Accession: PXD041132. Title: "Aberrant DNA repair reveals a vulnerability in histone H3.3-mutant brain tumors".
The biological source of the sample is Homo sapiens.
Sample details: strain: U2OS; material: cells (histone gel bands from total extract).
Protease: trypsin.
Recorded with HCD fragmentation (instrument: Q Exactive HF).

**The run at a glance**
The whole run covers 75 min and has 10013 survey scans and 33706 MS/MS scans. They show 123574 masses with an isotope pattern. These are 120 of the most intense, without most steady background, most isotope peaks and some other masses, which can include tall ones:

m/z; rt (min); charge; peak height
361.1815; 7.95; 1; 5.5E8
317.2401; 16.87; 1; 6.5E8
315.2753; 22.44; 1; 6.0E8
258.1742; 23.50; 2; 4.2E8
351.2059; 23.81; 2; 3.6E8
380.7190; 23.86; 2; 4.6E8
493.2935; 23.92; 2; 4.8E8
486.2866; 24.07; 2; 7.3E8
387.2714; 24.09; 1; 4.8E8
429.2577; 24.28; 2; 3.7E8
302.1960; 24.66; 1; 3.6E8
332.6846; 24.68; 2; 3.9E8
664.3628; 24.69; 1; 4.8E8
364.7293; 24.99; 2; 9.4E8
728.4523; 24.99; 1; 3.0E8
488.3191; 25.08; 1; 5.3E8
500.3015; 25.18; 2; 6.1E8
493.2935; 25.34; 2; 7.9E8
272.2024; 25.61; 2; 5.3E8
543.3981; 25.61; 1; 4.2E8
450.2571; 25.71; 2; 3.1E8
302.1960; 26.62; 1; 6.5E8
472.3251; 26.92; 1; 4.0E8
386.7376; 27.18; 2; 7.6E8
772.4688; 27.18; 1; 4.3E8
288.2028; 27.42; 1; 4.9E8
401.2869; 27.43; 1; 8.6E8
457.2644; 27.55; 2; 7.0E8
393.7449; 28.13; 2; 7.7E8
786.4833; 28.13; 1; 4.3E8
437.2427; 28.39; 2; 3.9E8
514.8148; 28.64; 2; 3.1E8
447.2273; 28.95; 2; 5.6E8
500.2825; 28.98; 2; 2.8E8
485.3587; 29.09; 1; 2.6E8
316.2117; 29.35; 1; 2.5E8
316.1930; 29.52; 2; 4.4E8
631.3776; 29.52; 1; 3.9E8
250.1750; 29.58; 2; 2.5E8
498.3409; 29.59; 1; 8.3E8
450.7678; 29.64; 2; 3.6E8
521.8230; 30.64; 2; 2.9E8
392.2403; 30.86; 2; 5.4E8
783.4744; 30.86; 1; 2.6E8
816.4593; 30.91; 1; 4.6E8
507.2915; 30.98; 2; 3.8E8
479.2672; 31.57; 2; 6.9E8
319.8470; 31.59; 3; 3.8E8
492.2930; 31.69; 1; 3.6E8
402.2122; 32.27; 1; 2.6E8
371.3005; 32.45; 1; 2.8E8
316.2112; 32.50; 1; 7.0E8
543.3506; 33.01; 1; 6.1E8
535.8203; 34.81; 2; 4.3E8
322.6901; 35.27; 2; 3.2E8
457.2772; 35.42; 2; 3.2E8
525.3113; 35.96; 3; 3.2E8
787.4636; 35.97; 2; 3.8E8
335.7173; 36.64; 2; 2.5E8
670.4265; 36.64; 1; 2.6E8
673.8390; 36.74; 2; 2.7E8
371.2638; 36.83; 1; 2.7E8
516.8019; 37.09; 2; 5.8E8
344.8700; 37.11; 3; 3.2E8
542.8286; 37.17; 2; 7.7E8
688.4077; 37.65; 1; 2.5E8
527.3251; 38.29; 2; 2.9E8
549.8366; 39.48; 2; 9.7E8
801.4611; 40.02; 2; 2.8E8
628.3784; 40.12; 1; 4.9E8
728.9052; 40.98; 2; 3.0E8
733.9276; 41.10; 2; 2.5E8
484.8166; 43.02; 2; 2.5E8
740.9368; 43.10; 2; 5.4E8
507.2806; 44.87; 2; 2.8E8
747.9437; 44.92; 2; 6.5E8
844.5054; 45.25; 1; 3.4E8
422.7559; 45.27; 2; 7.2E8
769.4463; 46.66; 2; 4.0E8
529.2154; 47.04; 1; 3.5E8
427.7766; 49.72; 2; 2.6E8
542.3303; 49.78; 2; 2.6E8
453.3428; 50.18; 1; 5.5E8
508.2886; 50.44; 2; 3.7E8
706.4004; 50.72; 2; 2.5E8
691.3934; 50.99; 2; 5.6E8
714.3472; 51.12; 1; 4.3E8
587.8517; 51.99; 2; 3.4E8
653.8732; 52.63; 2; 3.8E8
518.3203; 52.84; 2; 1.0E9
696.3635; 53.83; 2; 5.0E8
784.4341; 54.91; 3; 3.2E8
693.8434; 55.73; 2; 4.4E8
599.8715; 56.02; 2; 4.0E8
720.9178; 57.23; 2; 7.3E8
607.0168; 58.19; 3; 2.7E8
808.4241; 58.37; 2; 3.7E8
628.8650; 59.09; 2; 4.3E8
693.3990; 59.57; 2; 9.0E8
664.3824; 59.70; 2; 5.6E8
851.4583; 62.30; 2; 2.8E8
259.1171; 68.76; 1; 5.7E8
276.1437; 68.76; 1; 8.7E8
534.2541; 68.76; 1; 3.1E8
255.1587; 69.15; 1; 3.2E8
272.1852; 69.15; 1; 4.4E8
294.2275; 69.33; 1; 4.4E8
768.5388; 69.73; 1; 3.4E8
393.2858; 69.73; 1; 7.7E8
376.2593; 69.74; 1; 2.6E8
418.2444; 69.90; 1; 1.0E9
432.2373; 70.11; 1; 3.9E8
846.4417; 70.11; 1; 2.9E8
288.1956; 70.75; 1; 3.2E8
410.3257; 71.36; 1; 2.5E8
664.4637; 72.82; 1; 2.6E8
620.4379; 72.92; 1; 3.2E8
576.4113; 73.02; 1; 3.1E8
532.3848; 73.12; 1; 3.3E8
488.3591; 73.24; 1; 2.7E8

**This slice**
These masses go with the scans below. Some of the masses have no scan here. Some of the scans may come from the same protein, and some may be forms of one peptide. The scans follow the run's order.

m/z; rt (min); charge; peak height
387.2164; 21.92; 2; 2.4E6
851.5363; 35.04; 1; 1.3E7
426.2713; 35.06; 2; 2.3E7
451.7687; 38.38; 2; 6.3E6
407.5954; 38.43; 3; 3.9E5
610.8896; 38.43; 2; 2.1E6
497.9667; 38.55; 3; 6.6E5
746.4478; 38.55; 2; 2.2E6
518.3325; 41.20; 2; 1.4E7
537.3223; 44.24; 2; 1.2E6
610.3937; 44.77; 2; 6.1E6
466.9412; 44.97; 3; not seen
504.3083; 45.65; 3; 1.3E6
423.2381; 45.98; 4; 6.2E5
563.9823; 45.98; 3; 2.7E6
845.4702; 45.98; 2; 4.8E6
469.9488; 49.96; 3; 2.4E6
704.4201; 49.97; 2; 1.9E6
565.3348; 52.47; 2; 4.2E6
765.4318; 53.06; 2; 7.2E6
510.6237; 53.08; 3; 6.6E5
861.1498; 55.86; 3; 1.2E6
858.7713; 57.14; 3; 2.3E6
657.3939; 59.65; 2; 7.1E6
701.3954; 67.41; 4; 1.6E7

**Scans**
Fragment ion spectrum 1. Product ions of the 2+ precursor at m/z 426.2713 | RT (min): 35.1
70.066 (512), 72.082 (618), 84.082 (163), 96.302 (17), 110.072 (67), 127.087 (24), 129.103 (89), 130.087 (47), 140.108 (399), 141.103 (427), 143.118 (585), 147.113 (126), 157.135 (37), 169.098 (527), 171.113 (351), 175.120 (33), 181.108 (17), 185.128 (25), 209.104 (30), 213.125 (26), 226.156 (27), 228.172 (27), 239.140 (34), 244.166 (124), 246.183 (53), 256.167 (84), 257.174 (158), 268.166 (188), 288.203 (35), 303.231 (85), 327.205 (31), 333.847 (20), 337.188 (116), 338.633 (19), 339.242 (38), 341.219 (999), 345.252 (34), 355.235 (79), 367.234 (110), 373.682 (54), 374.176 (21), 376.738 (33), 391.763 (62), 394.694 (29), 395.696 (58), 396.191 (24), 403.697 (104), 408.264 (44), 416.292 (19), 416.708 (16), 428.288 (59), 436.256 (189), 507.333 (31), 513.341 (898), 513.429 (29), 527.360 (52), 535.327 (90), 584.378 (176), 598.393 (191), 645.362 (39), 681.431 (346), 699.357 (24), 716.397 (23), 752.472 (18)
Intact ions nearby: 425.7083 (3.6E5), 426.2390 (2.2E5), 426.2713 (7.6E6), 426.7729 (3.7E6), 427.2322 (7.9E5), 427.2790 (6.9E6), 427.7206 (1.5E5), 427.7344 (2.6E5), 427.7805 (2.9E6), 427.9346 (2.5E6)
Suggested sequence: VAPAPAVVK - 0.99
Source protein: Large ribosomal subunit protein eL8 (RPL7A, P62424)
Peak assignments:
341.22 → y7++
513.34 → y5
72.08 → imm. V
143.12 → a2
169.10 → internal-AP
70.07 → imm. P
141.10 → internal-AP-CO
171.11 → b2
681.43 → y7
436.26 → b5
268.17 → b3
584.38 → y6
84.08 → imm. K-NH3
257.17 → y5++
147.11 → y1
337.19 → internal-APAP
367.23 → internal-PAVV
535.33 → internal-PAPAVV
129.10 → y1-H2O
246.18 → y2
130.09 → y1-NH3
408.26 → a5
345.25 → y3
376.74 → y8++
228.17 → y2-H2O
416.29 → y4
752.47 → y8

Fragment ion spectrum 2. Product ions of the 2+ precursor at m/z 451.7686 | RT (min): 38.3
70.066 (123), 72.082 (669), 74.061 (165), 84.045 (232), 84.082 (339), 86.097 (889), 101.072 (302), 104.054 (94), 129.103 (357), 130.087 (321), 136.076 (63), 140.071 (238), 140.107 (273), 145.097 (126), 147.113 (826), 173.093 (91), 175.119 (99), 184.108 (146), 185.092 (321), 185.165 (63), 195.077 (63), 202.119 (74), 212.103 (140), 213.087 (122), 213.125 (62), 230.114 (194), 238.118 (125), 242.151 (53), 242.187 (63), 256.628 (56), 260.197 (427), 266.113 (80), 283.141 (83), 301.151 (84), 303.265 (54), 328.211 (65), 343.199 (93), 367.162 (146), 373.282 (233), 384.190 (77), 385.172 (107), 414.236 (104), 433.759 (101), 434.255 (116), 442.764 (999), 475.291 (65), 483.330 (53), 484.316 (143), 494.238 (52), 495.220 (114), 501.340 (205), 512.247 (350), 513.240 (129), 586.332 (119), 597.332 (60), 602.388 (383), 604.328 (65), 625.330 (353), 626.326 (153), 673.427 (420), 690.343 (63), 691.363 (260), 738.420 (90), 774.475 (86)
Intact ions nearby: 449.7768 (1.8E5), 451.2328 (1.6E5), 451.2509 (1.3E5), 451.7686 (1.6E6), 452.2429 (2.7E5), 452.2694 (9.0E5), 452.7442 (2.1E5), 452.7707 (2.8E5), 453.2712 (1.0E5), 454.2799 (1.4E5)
Suggested sequence: QTATQLLK - 0.99
Source protein: Large ribosomal subunit protein eL8 (RPL7A, P62424)
Peak assignments:
442.76 → parent-H2O++
86.10 → imm. L/I
147.11 → y1
260.20 → y2
673.43 → y6
602.39 → y5
129.10 → y1-H2O
625.33 → b6-H2O
512.25 → b5-H2O
84.08 → imm. K-NH3
130.09 → y1-NH3
101.07 → a1
373.28 → y3
84.05 → imm. Q-NH3
501.34 → y4
230.11 → b2
74.06 → imm. T
484.32 → y4-NH3
212.10 → b2-H2O
145.10 → internal-TA-CO
213.09 → b2-NH3
385.17 → b4-NH3
414.24 → internal-ATQL
343.20 → internal-TQL
173.09 → internal-TA
738.42 → b7-H2O
774.48 → y7
301.15 → b3
283.14 → b3-H2O
384.19 → b4-H2O
202.12 → a2
328.21 → y6-H2O++
242.19 → y2-H2O
242.15 → internal-QL
483.33 → y4-H2O

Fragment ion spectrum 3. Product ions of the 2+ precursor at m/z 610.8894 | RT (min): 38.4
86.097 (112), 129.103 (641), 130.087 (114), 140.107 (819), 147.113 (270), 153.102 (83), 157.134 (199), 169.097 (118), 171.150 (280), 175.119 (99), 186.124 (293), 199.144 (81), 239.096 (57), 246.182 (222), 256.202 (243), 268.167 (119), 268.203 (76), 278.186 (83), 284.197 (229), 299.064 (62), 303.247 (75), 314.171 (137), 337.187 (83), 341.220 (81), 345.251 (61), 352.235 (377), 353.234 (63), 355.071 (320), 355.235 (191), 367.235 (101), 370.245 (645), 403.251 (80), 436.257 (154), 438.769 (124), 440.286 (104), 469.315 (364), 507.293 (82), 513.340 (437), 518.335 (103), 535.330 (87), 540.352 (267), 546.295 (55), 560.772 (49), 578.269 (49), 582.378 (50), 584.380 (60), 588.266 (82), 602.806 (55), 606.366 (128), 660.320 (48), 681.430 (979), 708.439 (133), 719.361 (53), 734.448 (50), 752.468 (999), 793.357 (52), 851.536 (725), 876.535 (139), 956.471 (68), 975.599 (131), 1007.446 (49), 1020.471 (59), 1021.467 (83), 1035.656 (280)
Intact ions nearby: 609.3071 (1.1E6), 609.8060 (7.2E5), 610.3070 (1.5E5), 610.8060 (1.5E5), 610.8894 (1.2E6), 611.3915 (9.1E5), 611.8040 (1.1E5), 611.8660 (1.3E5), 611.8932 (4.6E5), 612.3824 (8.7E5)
Compared with scan 1, the neutral mass is about 369.24 Da heavier. Recurring here: that scan's y1, y2, y3, y5, y6, y7, y7++ and y8. Shifted by that mass: that scan's b2 to 540.35 (b5 here).
Suggested sequence: GKK(+56.03)VAPAPAVVK - 0.90
Source protein: Large ribosomal subunit protein eL8 (RPL7A, P62424)
Peak assignments:
752.47 → y8
681.43 → y7
851.54 → y9
370.25 → b3
129.10 → y1-H2O
513.34 → y5
352.24 → b3-H2O
469.32 → b4
186.12 → b2
171.15 → internal-VV-CO
1035.66 → y10
147.11 → y1
540.35 → b5
256.20 → internal-K(+56.03)V-CO
284.20 → internal-K(+56.03)V
246.18 → y2
355.24 → internal-K(+56.03)VA
436.26 → internal-PAPAV
876.54 → b9
708.44 → b7
975.60 → b10
438.77 → b9++
268.17 → internal-VAP
169.10 → b2-NH3
130.09 → y1-NH3
518.34 → y10++
367.24 → internal-PAVV
337.19 → internal-APAP
199.14 → internal-VV
341.22 → y7++
403.25 → b8++
345.25 → y3
584.38 → y6
582.38 → y11++

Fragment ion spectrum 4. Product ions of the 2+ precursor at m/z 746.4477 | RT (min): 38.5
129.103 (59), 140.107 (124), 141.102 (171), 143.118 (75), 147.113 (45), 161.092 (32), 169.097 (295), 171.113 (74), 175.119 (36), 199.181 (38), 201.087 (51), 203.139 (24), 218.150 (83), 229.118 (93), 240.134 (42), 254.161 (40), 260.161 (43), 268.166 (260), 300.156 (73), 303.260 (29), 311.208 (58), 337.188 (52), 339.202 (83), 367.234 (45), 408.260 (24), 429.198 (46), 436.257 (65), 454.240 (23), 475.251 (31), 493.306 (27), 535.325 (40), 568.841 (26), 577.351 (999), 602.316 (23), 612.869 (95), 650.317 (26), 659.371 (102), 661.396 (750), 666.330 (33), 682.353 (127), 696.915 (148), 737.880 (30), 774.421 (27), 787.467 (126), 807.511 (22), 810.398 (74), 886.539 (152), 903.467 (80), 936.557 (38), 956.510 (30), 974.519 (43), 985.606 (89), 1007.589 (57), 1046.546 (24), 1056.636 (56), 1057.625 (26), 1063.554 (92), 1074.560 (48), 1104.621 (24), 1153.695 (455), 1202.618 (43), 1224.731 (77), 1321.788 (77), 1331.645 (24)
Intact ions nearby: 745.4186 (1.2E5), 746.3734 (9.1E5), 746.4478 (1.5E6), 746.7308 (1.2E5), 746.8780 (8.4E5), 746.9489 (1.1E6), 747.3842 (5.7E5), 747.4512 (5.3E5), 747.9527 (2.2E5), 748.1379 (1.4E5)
Compared with scan 1, this peptide measures about 640.35 Da heavier. The peaks in common include that scan's b2, b3, b5 and y1. Moved by the same mass, divided by the ion's charge: scan 1's y2 to 886.54 (y7 here), y3 to 985.61 (y8 here), y4 to 1056.64 (y9 here), y5 to 1153.70 (y10 here), y5++ to 577.35 (y10++ here).
Suggested sequence: VAPAPAVVKK(+56.03)QEAK - 0.85
Source protein: Large ribosomal subunit protein eL8 (RPL7A, P62424)
Peak assignments:
577.35 → y10++
661.40 → y12++
1153.70 → y10
169.10 → internal-AP
268.17 → b3
141.10 → internal-AP-CO
886.54 → y7
696.92 → y13++
787.47 → y6
659.37 → y5
612.87 → y11++
985.61 → y8
339.20 → b4
218.15 → y2
1224.73 → y11
1321.79 → y12
143.12 → a2
171.11 → b2
436.26 → b5
129.10 → y1-H2O
311.21 → a4
1056.64 → y9
337.19 → internal-APAP
201.09 → internal-EA
367.23 → internal-PAVV
147.11 → y1
240.13 → internal-APA
535.33 → internal-PAPAVV
475.25 → y4
493.31 → y8++
568.84 → y10-NH3++
408.26 → b9-H2O++

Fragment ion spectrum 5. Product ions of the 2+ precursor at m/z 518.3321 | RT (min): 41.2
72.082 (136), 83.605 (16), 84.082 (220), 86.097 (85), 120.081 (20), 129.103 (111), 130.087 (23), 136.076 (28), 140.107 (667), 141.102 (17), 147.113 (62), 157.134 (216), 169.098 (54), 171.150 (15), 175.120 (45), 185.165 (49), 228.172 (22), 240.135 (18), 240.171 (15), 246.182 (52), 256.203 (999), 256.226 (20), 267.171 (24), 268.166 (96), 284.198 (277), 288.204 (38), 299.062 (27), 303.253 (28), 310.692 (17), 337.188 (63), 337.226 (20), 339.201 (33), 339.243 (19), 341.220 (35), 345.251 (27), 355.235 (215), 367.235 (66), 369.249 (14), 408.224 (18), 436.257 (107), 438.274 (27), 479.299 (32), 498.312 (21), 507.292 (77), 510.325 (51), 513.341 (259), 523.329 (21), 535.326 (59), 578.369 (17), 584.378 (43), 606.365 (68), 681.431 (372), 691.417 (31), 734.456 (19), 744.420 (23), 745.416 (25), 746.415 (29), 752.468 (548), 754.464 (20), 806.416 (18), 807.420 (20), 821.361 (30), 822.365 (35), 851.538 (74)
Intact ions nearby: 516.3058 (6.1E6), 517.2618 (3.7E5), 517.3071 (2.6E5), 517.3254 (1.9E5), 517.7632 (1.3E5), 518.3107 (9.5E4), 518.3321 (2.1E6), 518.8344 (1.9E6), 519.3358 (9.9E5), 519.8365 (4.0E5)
Relative to scan 3, the neutral mass is about 185.11 Da lighter. Shared peaks include that scan's y2, y3, y5, y6, y7, y7++, y8 and y9. Moved by the same mass, divided by the ion's charge: scan 3's b4 to 284.20 (b2 here), b5 to 355.24 (b3 here), b7 to 523.33 (b5 here), b8++ to 310.69 (b6++ here), b9 to 691.42 (b7 here).
Suggested sequence: K(+56.03)VAPAPAVVK - 0.90
Source protein: Large ribosomal subunit protein eL8 (RPL7A, P62424)
Peak assignments:
256.20 → a2
752.47 → y8
681.43 → y7
284.20 → b2
513.34 → y5
84.08 → imm. K-NH3
157.13 → a1
355.24 → b3
72.08 → imm. V
129.10 → y1-H2O
436.26 → internal-PAPAV
268.17 → internal-VAP
851.54 → y9
367.24 → internal-PAVV
337.19 → internal-APAP
147.11 → y1
535.33 → internal-PAPAVV
169.10 → internal-AP
246.18 → y2
584.38 → y6
341.22 → y7++
339.20 → internal-VAPA
691.42 → b7
345.25 → y3
267.17 → b2-NH3
130.09 → y1-NH3
228.17 → y2-H2O
523.33 → b5
337.23 → b3-H2O
240.14 → internal-APA
310.69 → b6++
141.10 → internal-AP-CO

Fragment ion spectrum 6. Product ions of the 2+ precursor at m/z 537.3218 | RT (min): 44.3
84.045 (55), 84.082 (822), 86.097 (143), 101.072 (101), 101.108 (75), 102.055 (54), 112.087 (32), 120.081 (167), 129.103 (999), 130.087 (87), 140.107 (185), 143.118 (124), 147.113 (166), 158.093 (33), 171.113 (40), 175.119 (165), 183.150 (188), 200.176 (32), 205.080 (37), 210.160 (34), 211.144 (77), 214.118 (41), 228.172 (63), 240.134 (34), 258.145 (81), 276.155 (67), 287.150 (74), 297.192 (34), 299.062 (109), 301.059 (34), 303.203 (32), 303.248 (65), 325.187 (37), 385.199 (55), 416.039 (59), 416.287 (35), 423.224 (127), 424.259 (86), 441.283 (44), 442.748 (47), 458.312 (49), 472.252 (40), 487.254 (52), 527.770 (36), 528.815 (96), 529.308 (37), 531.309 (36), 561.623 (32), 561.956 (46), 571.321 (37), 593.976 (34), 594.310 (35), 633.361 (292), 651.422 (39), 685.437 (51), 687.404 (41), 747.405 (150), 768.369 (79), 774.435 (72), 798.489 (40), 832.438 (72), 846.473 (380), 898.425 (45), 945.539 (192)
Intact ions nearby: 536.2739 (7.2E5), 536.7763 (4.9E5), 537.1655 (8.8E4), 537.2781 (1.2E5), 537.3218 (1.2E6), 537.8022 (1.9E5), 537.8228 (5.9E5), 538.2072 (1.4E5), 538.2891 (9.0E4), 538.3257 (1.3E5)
Suggested sequence: KVVNPLFEK - 0.99
Source protein: Large ribosomal subunit protein eL8 (RPL7A, P62424)
Peak assignments:
129.10 → y1-H2O
84.08 → imm. K-NH3
846.47 → y7
633.36 → y5
945.54 → y8
120.08 → imm. F
147.11 → y1
747.41 → y6
86.10 → imm. L/I
423.22 → y3
130.09 → y1-NH3
424.26 → b4-NH3
258.15 → y2-H2O
211.14 → b2-NH3
101.11 → a1
276.16 → y2
228.17 → b2
84.05 → imm. E-H2O
102.06 → imm. E
487.25 → internal-PLFE
441.28 → b4
798.49 → b7
651.42 → b6
325.19 → internal-NPL
210.16 → b2-H2O
200.18 → a2

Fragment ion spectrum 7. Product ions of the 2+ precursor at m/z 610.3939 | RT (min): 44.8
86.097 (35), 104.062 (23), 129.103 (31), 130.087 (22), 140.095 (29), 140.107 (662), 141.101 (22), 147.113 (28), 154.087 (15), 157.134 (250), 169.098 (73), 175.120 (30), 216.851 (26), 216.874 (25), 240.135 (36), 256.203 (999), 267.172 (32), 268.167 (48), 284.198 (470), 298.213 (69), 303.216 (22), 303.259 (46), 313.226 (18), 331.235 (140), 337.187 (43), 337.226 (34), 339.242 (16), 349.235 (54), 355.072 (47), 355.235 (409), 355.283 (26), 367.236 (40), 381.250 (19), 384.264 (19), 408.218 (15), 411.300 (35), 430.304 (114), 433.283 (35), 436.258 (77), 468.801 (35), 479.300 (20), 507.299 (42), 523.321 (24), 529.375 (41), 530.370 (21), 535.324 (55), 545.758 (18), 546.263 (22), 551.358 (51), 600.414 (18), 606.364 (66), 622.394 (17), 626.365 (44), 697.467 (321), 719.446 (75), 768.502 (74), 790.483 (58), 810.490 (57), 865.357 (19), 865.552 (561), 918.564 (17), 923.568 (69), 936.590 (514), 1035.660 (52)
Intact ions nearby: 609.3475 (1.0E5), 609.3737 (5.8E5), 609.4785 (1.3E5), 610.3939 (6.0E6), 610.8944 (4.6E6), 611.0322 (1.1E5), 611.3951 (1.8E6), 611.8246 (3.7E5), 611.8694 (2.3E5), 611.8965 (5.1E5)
Compared with scan 5, the neutral mass is about 184.12 Da heavier. Shared peaks include scan 5's b2, b3, b5 and y1. Moved by the same mass: scan 5's y2 to 430.30 (y3 here), y3 to 529.38 (y4 here), y5 to 697.47 (y6 here), y6 to 768.50 (y7 here), y7 to 865.55 (y8 here).
Suggested sequence: K(+56.03)VAPAPAVVK(+56.03)K - 0.90
Source protein: Large ribosomal subunit protein eL8 (RPL7A, P62424)
Peak assignments:
256.20 → a2
865.55 → y8
936.59 → y9
284.20 → b2
355.24 → b3
697.47 → y6
157.13 → a1
331.24 → y2
430.30 → y3
436.26 → internal-PAPAV
768.50 → y7
169.10 → internal-AP
790.48 → b8
535.32 → internal-PAPAVV
349.24 → y6++
1035.66 → y10
551.36 → internal-PAVVK(+56.03)
268.17 → internal-VAP
337.19 → internal-APAP
529.38 → y4
367.24 → internal-PAVV
240.14 → internal-APA
468.80 → y9++
433.28 → y8++
337.23 → b3-H2O
267.17 → b2-NH3
129.10 → y1-H2O
147.11 → y1
523.32 → b5
141.10 → internal-AP-CO
130.09 → y1-NH3
600.41 → y5
313.23 → y2-H2O

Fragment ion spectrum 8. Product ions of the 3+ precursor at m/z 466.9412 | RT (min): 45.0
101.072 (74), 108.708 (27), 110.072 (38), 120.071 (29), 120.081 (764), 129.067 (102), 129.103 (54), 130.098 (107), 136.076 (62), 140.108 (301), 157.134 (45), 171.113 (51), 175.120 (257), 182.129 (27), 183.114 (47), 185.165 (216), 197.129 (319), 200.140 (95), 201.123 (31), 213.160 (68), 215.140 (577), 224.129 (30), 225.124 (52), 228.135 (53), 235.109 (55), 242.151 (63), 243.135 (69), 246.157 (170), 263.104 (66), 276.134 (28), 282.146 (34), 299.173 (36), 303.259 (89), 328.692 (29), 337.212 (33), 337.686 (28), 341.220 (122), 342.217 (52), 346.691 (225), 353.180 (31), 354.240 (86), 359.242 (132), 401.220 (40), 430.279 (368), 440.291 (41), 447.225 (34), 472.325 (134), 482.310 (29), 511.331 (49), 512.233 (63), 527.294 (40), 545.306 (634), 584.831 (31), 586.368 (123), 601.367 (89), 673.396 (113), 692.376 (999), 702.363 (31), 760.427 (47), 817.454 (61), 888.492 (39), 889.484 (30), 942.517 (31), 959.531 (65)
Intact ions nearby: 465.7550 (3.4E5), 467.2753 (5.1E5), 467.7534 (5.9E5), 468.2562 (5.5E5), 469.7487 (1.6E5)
Suggested sequence: VIQVAAGSSNLK(+56.03)R - 0.90
Source protein: Aldehyde dehydrogenase, mitochondrial (ALDH2, P05091)
Peak assignments:
175.12 → y1
185.17 → a2
472.33 → y3
359.24 → y2
586.37 → y4
341.22 → b3
673.40 → y5
101.07 → imm. Q
213.16 → b2
959.53 → y9
242.15 → internal-VAA
817.45 → y7
342.22 → y2-NH3
511.33 → b5
760.43 → y6
440.29 → b4
888.49 → y8
299.17 → internal-QVA
584.83 → y11-H2O++
328.69 → y5-NH3++

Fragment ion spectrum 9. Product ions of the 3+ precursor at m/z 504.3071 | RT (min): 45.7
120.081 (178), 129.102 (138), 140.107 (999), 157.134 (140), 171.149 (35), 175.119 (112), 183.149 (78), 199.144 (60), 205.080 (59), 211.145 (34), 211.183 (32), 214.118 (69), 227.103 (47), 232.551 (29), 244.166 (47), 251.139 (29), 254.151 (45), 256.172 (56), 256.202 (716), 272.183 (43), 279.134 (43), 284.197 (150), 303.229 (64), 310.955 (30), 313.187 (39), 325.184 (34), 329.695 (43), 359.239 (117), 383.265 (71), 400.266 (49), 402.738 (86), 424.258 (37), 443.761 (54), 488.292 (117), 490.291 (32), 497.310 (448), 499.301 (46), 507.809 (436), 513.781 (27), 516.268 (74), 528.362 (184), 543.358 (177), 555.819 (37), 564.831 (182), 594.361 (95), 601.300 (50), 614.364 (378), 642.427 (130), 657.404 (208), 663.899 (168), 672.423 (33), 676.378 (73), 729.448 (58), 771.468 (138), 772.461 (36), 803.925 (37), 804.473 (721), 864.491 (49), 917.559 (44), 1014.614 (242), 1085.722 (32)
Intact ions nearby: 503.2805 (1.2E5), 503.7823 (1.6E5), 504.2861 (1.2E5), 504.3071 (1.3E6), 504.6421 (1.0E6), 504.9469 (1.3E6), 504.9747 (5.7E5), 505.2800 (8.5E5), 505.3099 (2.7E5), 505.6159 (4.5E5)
Suggested sequence: K(+56.03)VVNPLFEKRPK - 0.80 or (+56.03)-KVVNPLFEKRPK - 0.05
The doubt is over which residue is modified.
Source protein: Large ribosomal subunit protein eL8 (RPL7A, P62424)
Peak assignments, taking the likeliest candidate:
804.47 → y6
256.20 → a2
497.31 → b4
507.81 → y8++
614.36 → y10++
1014.61 → y8
657.40 → y5
528.36 → y4
564.83 → y9++
120.08 → imm. F
663.90 → y11++
284.20 → b2
157.13 → a1
129.10 → y1-H2O
594.36 → b5
402.74 → y6++
183.15 → internal-PL-CO
383.27 → b3
214.12 → internal-VN
199.14 → internal-VV
256.17 → y4-NH3++
400.27 → y3
244.17 → y2
499.30 → y8-NH3++
917.56 → y7
313.19 → internal-VVN
424.26 → internal-VNPL
555.82 → y9-H2O++
171.15 → internal-VV-CO
325.18 → internal-NPL
211.15 → internal-PL

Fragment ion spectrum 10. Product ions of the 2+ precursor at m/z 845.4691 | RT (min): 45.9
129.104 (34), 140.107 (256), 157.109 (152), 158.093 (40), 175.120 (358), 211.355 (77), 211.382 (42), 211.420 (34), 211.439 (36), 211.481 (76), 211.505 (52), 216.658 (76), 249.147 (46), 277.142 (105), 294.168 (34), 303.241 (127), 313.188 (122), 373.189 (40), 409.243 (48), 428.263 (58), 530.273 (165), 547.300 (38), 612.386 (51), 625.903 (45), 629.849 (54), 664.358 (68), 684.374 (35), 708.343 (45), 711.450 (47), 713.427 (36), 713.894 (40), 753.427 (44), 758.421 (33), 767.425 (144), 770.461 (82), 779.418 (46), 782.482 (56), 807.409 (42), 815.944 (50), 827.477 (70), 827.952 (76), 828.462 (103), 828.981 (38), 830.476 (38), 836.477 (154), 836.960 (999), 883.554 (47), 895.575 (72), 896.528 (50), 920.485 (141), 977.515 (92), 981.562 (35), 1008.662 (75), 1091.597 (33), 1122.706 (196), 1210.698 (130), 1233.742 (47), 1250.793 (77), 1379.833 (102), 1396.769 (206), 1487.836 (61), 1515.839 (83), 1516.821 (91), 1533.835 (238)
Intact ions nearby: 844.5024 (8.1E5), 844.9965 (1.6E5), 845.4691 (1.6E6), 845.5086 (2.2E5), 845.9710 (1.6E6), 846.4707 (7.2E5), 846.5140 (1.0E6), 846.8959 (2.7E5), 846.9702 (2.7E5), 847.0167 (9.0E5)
Suggested sequence: RHWGGNVLGPK(+56.03)SVAR - 0.90
Source protein: Large ribosomal subunit protein eL8 (RPL7A, P62424)
Peak assignments:
836.96 → parent-NH3++
175.12 → y1
1533.84 → y14
1396.77 → y13
836.48 → parent-H2O++
157.11 → y1-H2O
767.43 → y14++
920.49 → b8
1210.70 → y12
277.14 → b2-NH3
977.52 → b9
1516.82 → y14-NH3
1515.84 → b14
770.46 → y7
664.36 → b12-H2O++
1487.84 → a14
629.85 → b11++
883.55 → y8
779.42 → a7
708.34 → b6
753.43 → y7-NH3
807.41 → b7
713.89 → b13-H2O++
158.09 → y1-NH3
713.43 → y6
294.17 → b2
758.42 → b14++

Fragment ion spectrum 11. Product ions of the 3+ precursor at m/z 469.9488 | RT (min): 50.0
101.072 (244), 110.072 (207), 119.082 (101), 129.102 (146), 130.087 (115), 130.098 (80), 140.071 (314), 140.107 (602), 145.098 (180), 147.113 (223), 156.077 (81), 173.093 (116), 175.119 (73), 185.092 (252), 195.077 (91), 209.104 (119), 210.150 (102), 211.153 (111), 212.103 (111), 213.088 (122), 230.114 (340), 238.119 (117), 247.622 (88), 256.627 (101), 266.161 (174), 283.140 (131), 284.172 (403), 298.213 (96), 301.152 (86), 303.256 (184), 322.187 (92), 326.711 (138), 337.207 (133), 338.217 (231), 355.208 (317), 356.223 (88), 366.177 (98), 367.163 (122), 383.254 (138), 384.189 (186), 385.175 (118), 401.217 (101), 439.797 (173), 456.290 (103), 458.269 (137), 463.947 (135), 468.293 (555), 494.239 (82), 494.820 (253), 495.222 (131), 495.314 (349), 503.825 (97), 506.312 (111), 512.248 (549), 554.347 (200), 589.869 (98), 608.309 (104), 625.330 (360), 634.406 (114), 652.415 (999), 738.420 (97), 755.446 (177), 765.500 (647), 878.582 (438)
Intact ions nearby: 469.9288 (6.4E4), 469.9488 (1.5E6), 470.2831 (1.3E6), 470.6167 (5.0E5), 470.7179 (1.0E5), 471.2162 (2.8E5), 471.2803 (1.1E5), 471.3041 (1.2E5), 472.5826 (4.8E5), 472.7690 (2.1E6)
Compared with scan 2, the neutral mass is about 505.30 Da heavier. Shared peaks include that scan's b2, b3 and y1. Moved by the same mass: scan 2's y2 to 765.50 (y6 here), y3 to 878.58 (y7 here).
Suggested sequence: QTATQLLK(+56.03)LAHK - 0.90
Source protein: Large ribosomal subunit protein eL8 (RPL7A, P62424)
Peak assignments:
652.42 → y5
765.50 → y6
468.29 → y4
512.25 → b5-H2O
878.58 → y7
284.17 → y2
625.33 → b6-H2O
495.31 → y8-NH3++
230.11 → b2
355.21 → y3
101.07 → a1
147.11 → y1
110.07 → imm. H
554.35 → y9++
384.19 → b4-H2O
145.10 → internal-TA-CO
266.16 → y2-H2O
439.80 → y7++
129.10 → y1-H2O
326.71 → y5++
383.25 → y6++
463.95 → parent-H2O+++
283.14 → b3-H2O
213.09 → b2-NH3
209.10 → internal-AH
385.18 → b4-NH3
173.09 → internal-TA
130.09 → y1-NH3
506.31 → internal-K(+56.03)LAH
212.10 → b2-H2O
589.87 → y10++
503.83 → y8++
738.42 → b7-H2O
298.21 → internal-LK(+56.03)
322.19 → internal-LAH
301.15 → b3

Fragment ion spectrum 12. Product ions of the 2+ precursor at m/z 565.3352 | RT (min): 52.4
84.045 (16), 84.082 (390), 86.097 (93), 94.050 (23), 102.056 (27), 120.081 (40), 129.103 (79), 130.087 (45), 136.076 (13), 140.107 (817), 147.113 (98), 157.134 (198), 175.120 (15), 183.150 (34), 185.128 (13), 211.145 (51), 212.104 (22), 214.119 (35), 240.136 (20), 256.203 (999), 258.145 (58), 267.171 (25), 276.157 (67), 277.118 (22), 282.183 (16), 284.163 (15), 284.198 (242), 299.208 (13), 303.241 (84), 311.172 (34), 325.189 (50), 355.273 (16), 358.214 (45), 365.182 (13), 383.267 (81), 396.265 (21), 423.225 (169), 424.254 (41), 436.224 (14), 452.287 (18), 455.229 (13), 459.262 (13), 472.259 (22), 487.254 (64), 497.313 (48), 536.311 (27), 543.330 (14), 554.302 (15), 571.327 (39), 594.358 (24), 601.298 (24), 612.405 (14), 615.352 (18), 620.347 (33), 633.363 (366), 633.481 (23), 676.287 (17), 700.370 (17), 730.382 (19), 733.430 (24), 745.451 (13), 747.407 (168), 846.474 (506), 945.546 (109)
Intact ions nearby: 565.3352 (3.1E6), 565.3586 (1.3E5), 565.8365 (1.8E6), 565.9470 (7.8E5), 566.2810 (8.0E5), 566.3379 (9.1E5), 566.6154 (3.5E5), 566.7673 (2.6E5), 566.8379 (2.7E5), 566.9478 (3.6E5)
Compared with scan 6, the neutral mass is about 56.03 Da heavier. Shared peaks include scan 6's y1, y2, y3, y5, y6, y7 and y8. Shifted by that mass: that scan's b2 to 284.20, b4 to 497.31.
Suggested sequence: K(+56.03)VVNPLFEK - 0.85
Source protein: Large ribosomal subunit protein eL8 (RPL7A, P62424)
Peak assignments:
256.20 → a2
846.47 → y7
84.08 → imm. K-NH3
633.36 → y5
284.20 → b2
157.13 → a1
423.23 → y3
747.41 → y6
945.55 → y8
147.11 → y1
86.10 → imm. L/I
383.27 → b3
129.10 → y1-H2O
276.16 → y2
487.25 → internal-PLFE
258.15 → y2-H2O
211.15 → internal-PL
325.19 → internal-NPL
497.31 → b4
130.09 → y1-NH3
358.21 → internal-PLF
424.25 → internal-VNPL
120.08 → imm. F
214.12 → internal-VN
311.17 → internal-VNP
183.15 → internal-PL-CO
536.31 → y4
102.06 → imm. E
267.17 → b2-NH3
594.36 → b5
472.26 → internal-NPLF
212.10 → internal-NP
277.12 → internal-FE
730.38 → y6-NH3
615.35 → y5-H2O
84.05 → imm. E-H2O
355.27 → a3

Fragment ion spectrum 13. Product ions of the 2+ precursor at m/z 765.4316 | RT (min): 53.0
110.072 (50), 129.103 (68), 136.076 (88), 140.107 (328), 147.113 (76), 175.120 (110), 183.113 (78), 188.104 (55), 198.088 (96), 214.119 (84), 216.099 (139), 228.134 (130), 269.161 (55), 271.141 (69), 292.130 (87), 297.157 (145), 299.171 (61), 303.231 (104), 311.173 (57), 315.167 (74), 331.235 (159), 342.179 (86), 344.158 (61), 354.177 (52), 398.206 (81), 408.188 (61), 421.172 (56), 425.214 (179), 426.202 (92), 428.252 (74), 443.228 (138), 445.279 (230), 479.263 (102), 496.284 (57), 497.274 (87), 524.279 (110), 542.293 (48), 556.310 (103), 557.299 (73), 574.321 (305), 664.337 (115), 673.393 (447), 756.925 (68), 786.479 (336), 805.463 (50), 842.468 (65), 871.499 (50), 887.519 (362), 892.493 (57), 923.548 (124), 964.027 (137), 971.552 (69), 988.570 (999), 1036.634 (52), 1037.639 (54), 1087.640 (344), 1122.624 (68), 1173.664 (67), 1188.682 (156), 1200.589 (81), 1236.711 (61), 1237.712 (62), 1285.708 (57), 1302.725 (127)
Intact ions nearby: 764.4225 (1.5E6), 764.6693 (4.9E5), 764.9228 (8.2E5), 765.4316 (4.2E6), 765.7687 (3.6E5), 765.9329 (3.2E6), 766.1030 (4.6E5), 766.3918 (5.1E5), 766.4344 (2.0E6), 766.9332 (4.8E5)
Suggested sequence: AGVNTVTTLVENK(+56.03)K - 0.90
Source protein: Large ribosomal subunit protein eL8 (RPL7A, P62424)
Peak assignments:
988.57 → y8
673.39 → y5
887.52 → y7
1087.64 → y9
786.48 → y6
574.32 → y4
445.28 → y3
425.21 → b5-H2O
331.24 → y2
1188.68 → y10
297.16 → internal-VNT-H2O
216.10 → internal-NT
443.23 → b5
228.13 → b3
1302.73 → y11
524.28 → b6-H2O
556.31 → y4-H2O
198.09 → internal-NT-H2O
426.20 → b5-NH3
342.18 → b4
214.12 → internal-VN
147.11 → y1
428.25 → y3-NH3
315.17 → internal-VNT
557.30 → y4-NH3
271.14 → internal-GVN
971.55 → y8-NH3
129.10 → y1-H2O
756.93 → parent-NH3++
299.17 → internal-NK(+56.03)
1285.71 → y11-NH3
188.10 → internal-NT-CO
542.29 → b6

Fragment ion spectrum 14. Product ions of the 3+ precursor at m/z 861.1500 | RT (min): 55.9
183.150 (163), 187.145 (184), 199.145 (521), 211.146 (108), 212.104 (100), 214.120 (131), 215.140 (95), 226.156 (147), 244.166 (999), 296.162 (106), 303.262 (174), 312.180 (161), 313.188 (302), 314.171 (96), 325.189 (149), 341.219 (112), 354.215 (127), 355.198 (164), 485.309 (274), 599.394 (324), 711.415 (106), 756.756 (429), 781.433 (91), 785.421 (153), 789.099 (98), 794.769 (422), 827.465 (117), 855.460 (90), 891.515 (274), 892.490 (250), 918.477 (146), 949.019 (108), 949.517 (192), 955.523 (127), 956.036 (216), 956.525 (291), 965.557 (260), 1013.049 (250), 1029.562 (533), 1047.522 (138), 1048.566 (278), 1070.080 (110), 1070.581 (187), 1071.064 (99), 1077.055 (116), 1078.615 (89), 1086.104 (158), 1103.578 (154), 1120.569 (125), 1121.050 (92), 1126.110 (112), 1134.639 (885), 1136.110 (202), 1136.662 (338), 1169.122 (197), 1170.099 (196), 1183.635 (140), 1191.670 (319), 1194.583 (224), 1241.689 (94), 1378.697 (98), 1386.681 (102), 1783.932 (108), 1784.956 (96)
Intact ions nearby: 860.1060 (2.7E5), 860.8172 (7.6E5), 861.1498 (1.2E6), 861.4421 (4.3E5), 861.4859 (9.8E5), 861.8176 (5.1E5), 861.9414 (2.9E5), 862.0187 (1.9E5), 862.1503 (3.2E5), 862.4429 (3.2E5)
Suggested sequence: VVNPLFEKRPK(+56.03)NFGIGQDIQPK with an M+1 precursor - 0.70 or VVNPLFEK(+56.03)RPKNFGIGQDIQPK with an M+1 precursor - 0.20
The doubt is over which residue is modified.
Source protein: Large ribosomal subunit protein eL8 (RPL7A, P62424)
Peak assignments, taking the likeliest candidate:
244.17 → y2
1134.64 → y19++
1029.56 → y17++
199.15 → b2
756.76 → y19+++
794.77 → y20+++
1191.67 → y20++
313.19 → b3
956.53 → y9 iso1
1048.57 → b18++
891.52 → y15++
485.31 → y4
956.04 → y16++
1169.12 → b20++
355.20 → y3-NH3
183.15 → internal-PL-CO
1086.10 → y18++
785.42 → y7
325.19 → internal-NPL
226.16 → y2-H2O
214.12 → internal-VN
955.52 → y9
354.22 → y3-H2O
827.47 → y14++
1126.11 → y19-NH3++
211.15 → internal-PL
296.16 → b3-NH3
212.10 → internal-NP
781.43 → b7-H2O

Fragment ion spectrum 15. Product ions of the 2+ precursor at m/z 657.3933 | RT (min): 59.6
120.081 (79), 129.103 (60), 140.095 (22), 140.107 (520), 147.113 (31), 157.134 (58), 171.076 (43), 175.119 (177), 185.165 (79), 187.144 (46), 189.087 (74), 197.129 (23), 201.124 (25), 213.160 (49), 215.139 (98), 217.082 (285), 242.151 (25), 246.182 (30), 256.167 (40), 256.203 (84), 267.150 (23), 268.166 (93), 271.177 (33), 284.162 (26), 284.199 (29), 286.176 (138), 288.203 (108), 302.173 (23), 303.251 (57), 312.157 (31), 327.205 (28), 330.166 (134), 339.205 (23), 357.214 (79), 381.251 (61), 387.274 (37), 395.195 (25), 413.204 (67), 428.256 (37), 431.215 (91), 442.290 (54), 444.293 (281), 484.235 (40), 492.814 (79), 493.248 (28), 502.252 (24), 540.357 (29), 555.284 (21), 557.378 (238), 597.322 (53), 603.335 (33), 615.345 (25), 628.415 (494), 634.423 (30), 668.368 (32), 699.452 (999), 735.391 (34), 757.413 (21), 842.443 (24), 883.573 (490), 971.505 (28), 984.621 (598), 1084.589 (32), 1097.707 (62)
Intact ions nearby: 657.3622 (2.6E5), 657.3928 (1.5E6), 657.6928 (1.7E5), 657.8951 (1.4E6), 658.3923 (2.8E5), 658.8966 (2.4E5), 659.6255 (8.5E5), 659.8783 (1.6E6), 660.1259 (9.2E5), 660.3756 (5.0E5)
Suggested sequence: TDITK(+56.03)AALGVLR - 0.90
Source protein: NADPH:adrenodoxin oxidoreductase, mitochondrial (FDXR, P22570)
Peak assignments:
699.45 → y7
984.62 → y9
628.42 → y6
883.57 → y8
217.08 → b2
444.29 → y4
557.38 → y5
175.12 → y1
286.18 → internal-TK(+56.03)
330.17 → b3
288.20 → y2
215.14 → internal-IT
268.17 → internal-TK(+56.03)-H2O
431.22 → b4
492.81 → y9++
357.21 → internal-TK(+56.03)A
185.17 → internal-VL-CO
189.09 → a2
413.20 → b4-H2O
1097.71 → y10
442.29 → y8++
597.32 → b5-H2O
213.16 → internal-VL
187.14 → internal-IT-CO
256.17 → internal-K(+56.03)A
387.27 → y3
271.18 → y2-NH3
668.37 → b6-H2O
312.16 → b3-H2O
327.21 → internal-K(+56.03)AA
242.15 → internal-ALG
339.21 → internal-TK(+56.03)A-H2O
197.13 → internal-IT-H2O
302.17 → a3
757.41 → b7

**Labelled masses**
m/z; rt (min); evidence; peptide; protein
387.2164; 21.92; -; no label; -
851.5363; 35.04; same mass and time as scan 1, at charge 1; VAPAPAVVK; RPL7A
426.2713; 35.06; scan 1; VAPAPAVVK; RPL7A
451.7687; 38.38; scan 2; QTATQLLK; RPL7A
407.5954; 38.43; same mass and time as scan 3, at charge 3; GKK(+56.03)VAPAPAVVK; RPL7A
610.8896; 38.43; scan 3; GKK(+56.03)VAPAPAVVK; RPL7A
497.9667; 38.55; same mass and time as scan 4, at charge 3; VAPAPAVVKK(+56.03)QEAK; RPL7A
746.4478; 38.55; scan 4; VAPAPAVVKK(+56.03)QEAK; RPL7A
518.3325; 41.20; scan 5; K(+56.03)VAPAPAVVK; RPL7A
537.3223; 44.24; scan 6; KVVNPLFEK; RPL7A
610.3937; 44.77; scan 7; K(+56.03)VAPAPAVVK(+56.03)K; RPL7A
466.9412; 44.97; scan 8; VIQVAAGSSNLK(+56.03)R; ALDH2
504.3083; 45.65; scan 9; K(+56.03)VVNPLFEKRPK (site uncertain); RPL7A
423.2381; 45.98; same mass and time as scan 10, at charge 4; RHWGGNVLGPK(+56.03)SVAR; RPL7A
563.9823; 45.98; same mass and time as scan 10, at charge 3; RHWGGNVLGPK(+56.03)SVAR; RPL7A
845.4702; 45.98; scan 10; RHWGGNVLGPK(+56.03)SVAR; RPL7A
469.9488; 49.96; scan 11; QTATQLLK(+56.03)LAHK; RPL7A
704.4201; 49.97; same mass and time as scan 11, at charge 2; QTATQLLK(+56.03)LAHK; RPL7A
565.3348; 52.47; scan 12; K(+56.03)VVNPLFEK; RPL7A
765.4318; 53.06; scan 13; AGVNTVTTLVENK(+56.03)K; RPL7A
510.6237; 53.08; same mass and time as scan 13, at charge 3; AGVNTVTTLVENK(+56.03)K; RPL7A
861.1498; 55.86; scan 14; VVNPLFEKRPK(+56.03)NFGIGQDIQPK with an M+1 precursor (site uncertain); RPL7A
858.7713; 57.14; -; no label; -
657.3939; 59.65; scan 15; TDITK(+56.03)AALGVLR; FDXR
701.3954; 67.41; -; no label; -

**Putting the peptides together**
- Scans 1, 2, 3, 4, 5, 6, 7, 9, 10, 11, 12, 13 and 14: 12 peptides of Large ribosomal subunit protein eL8 (RPL7A, P62424). These scans cover residues 9-48, 90-101, 138-151 and 235-249 of its 266 residues.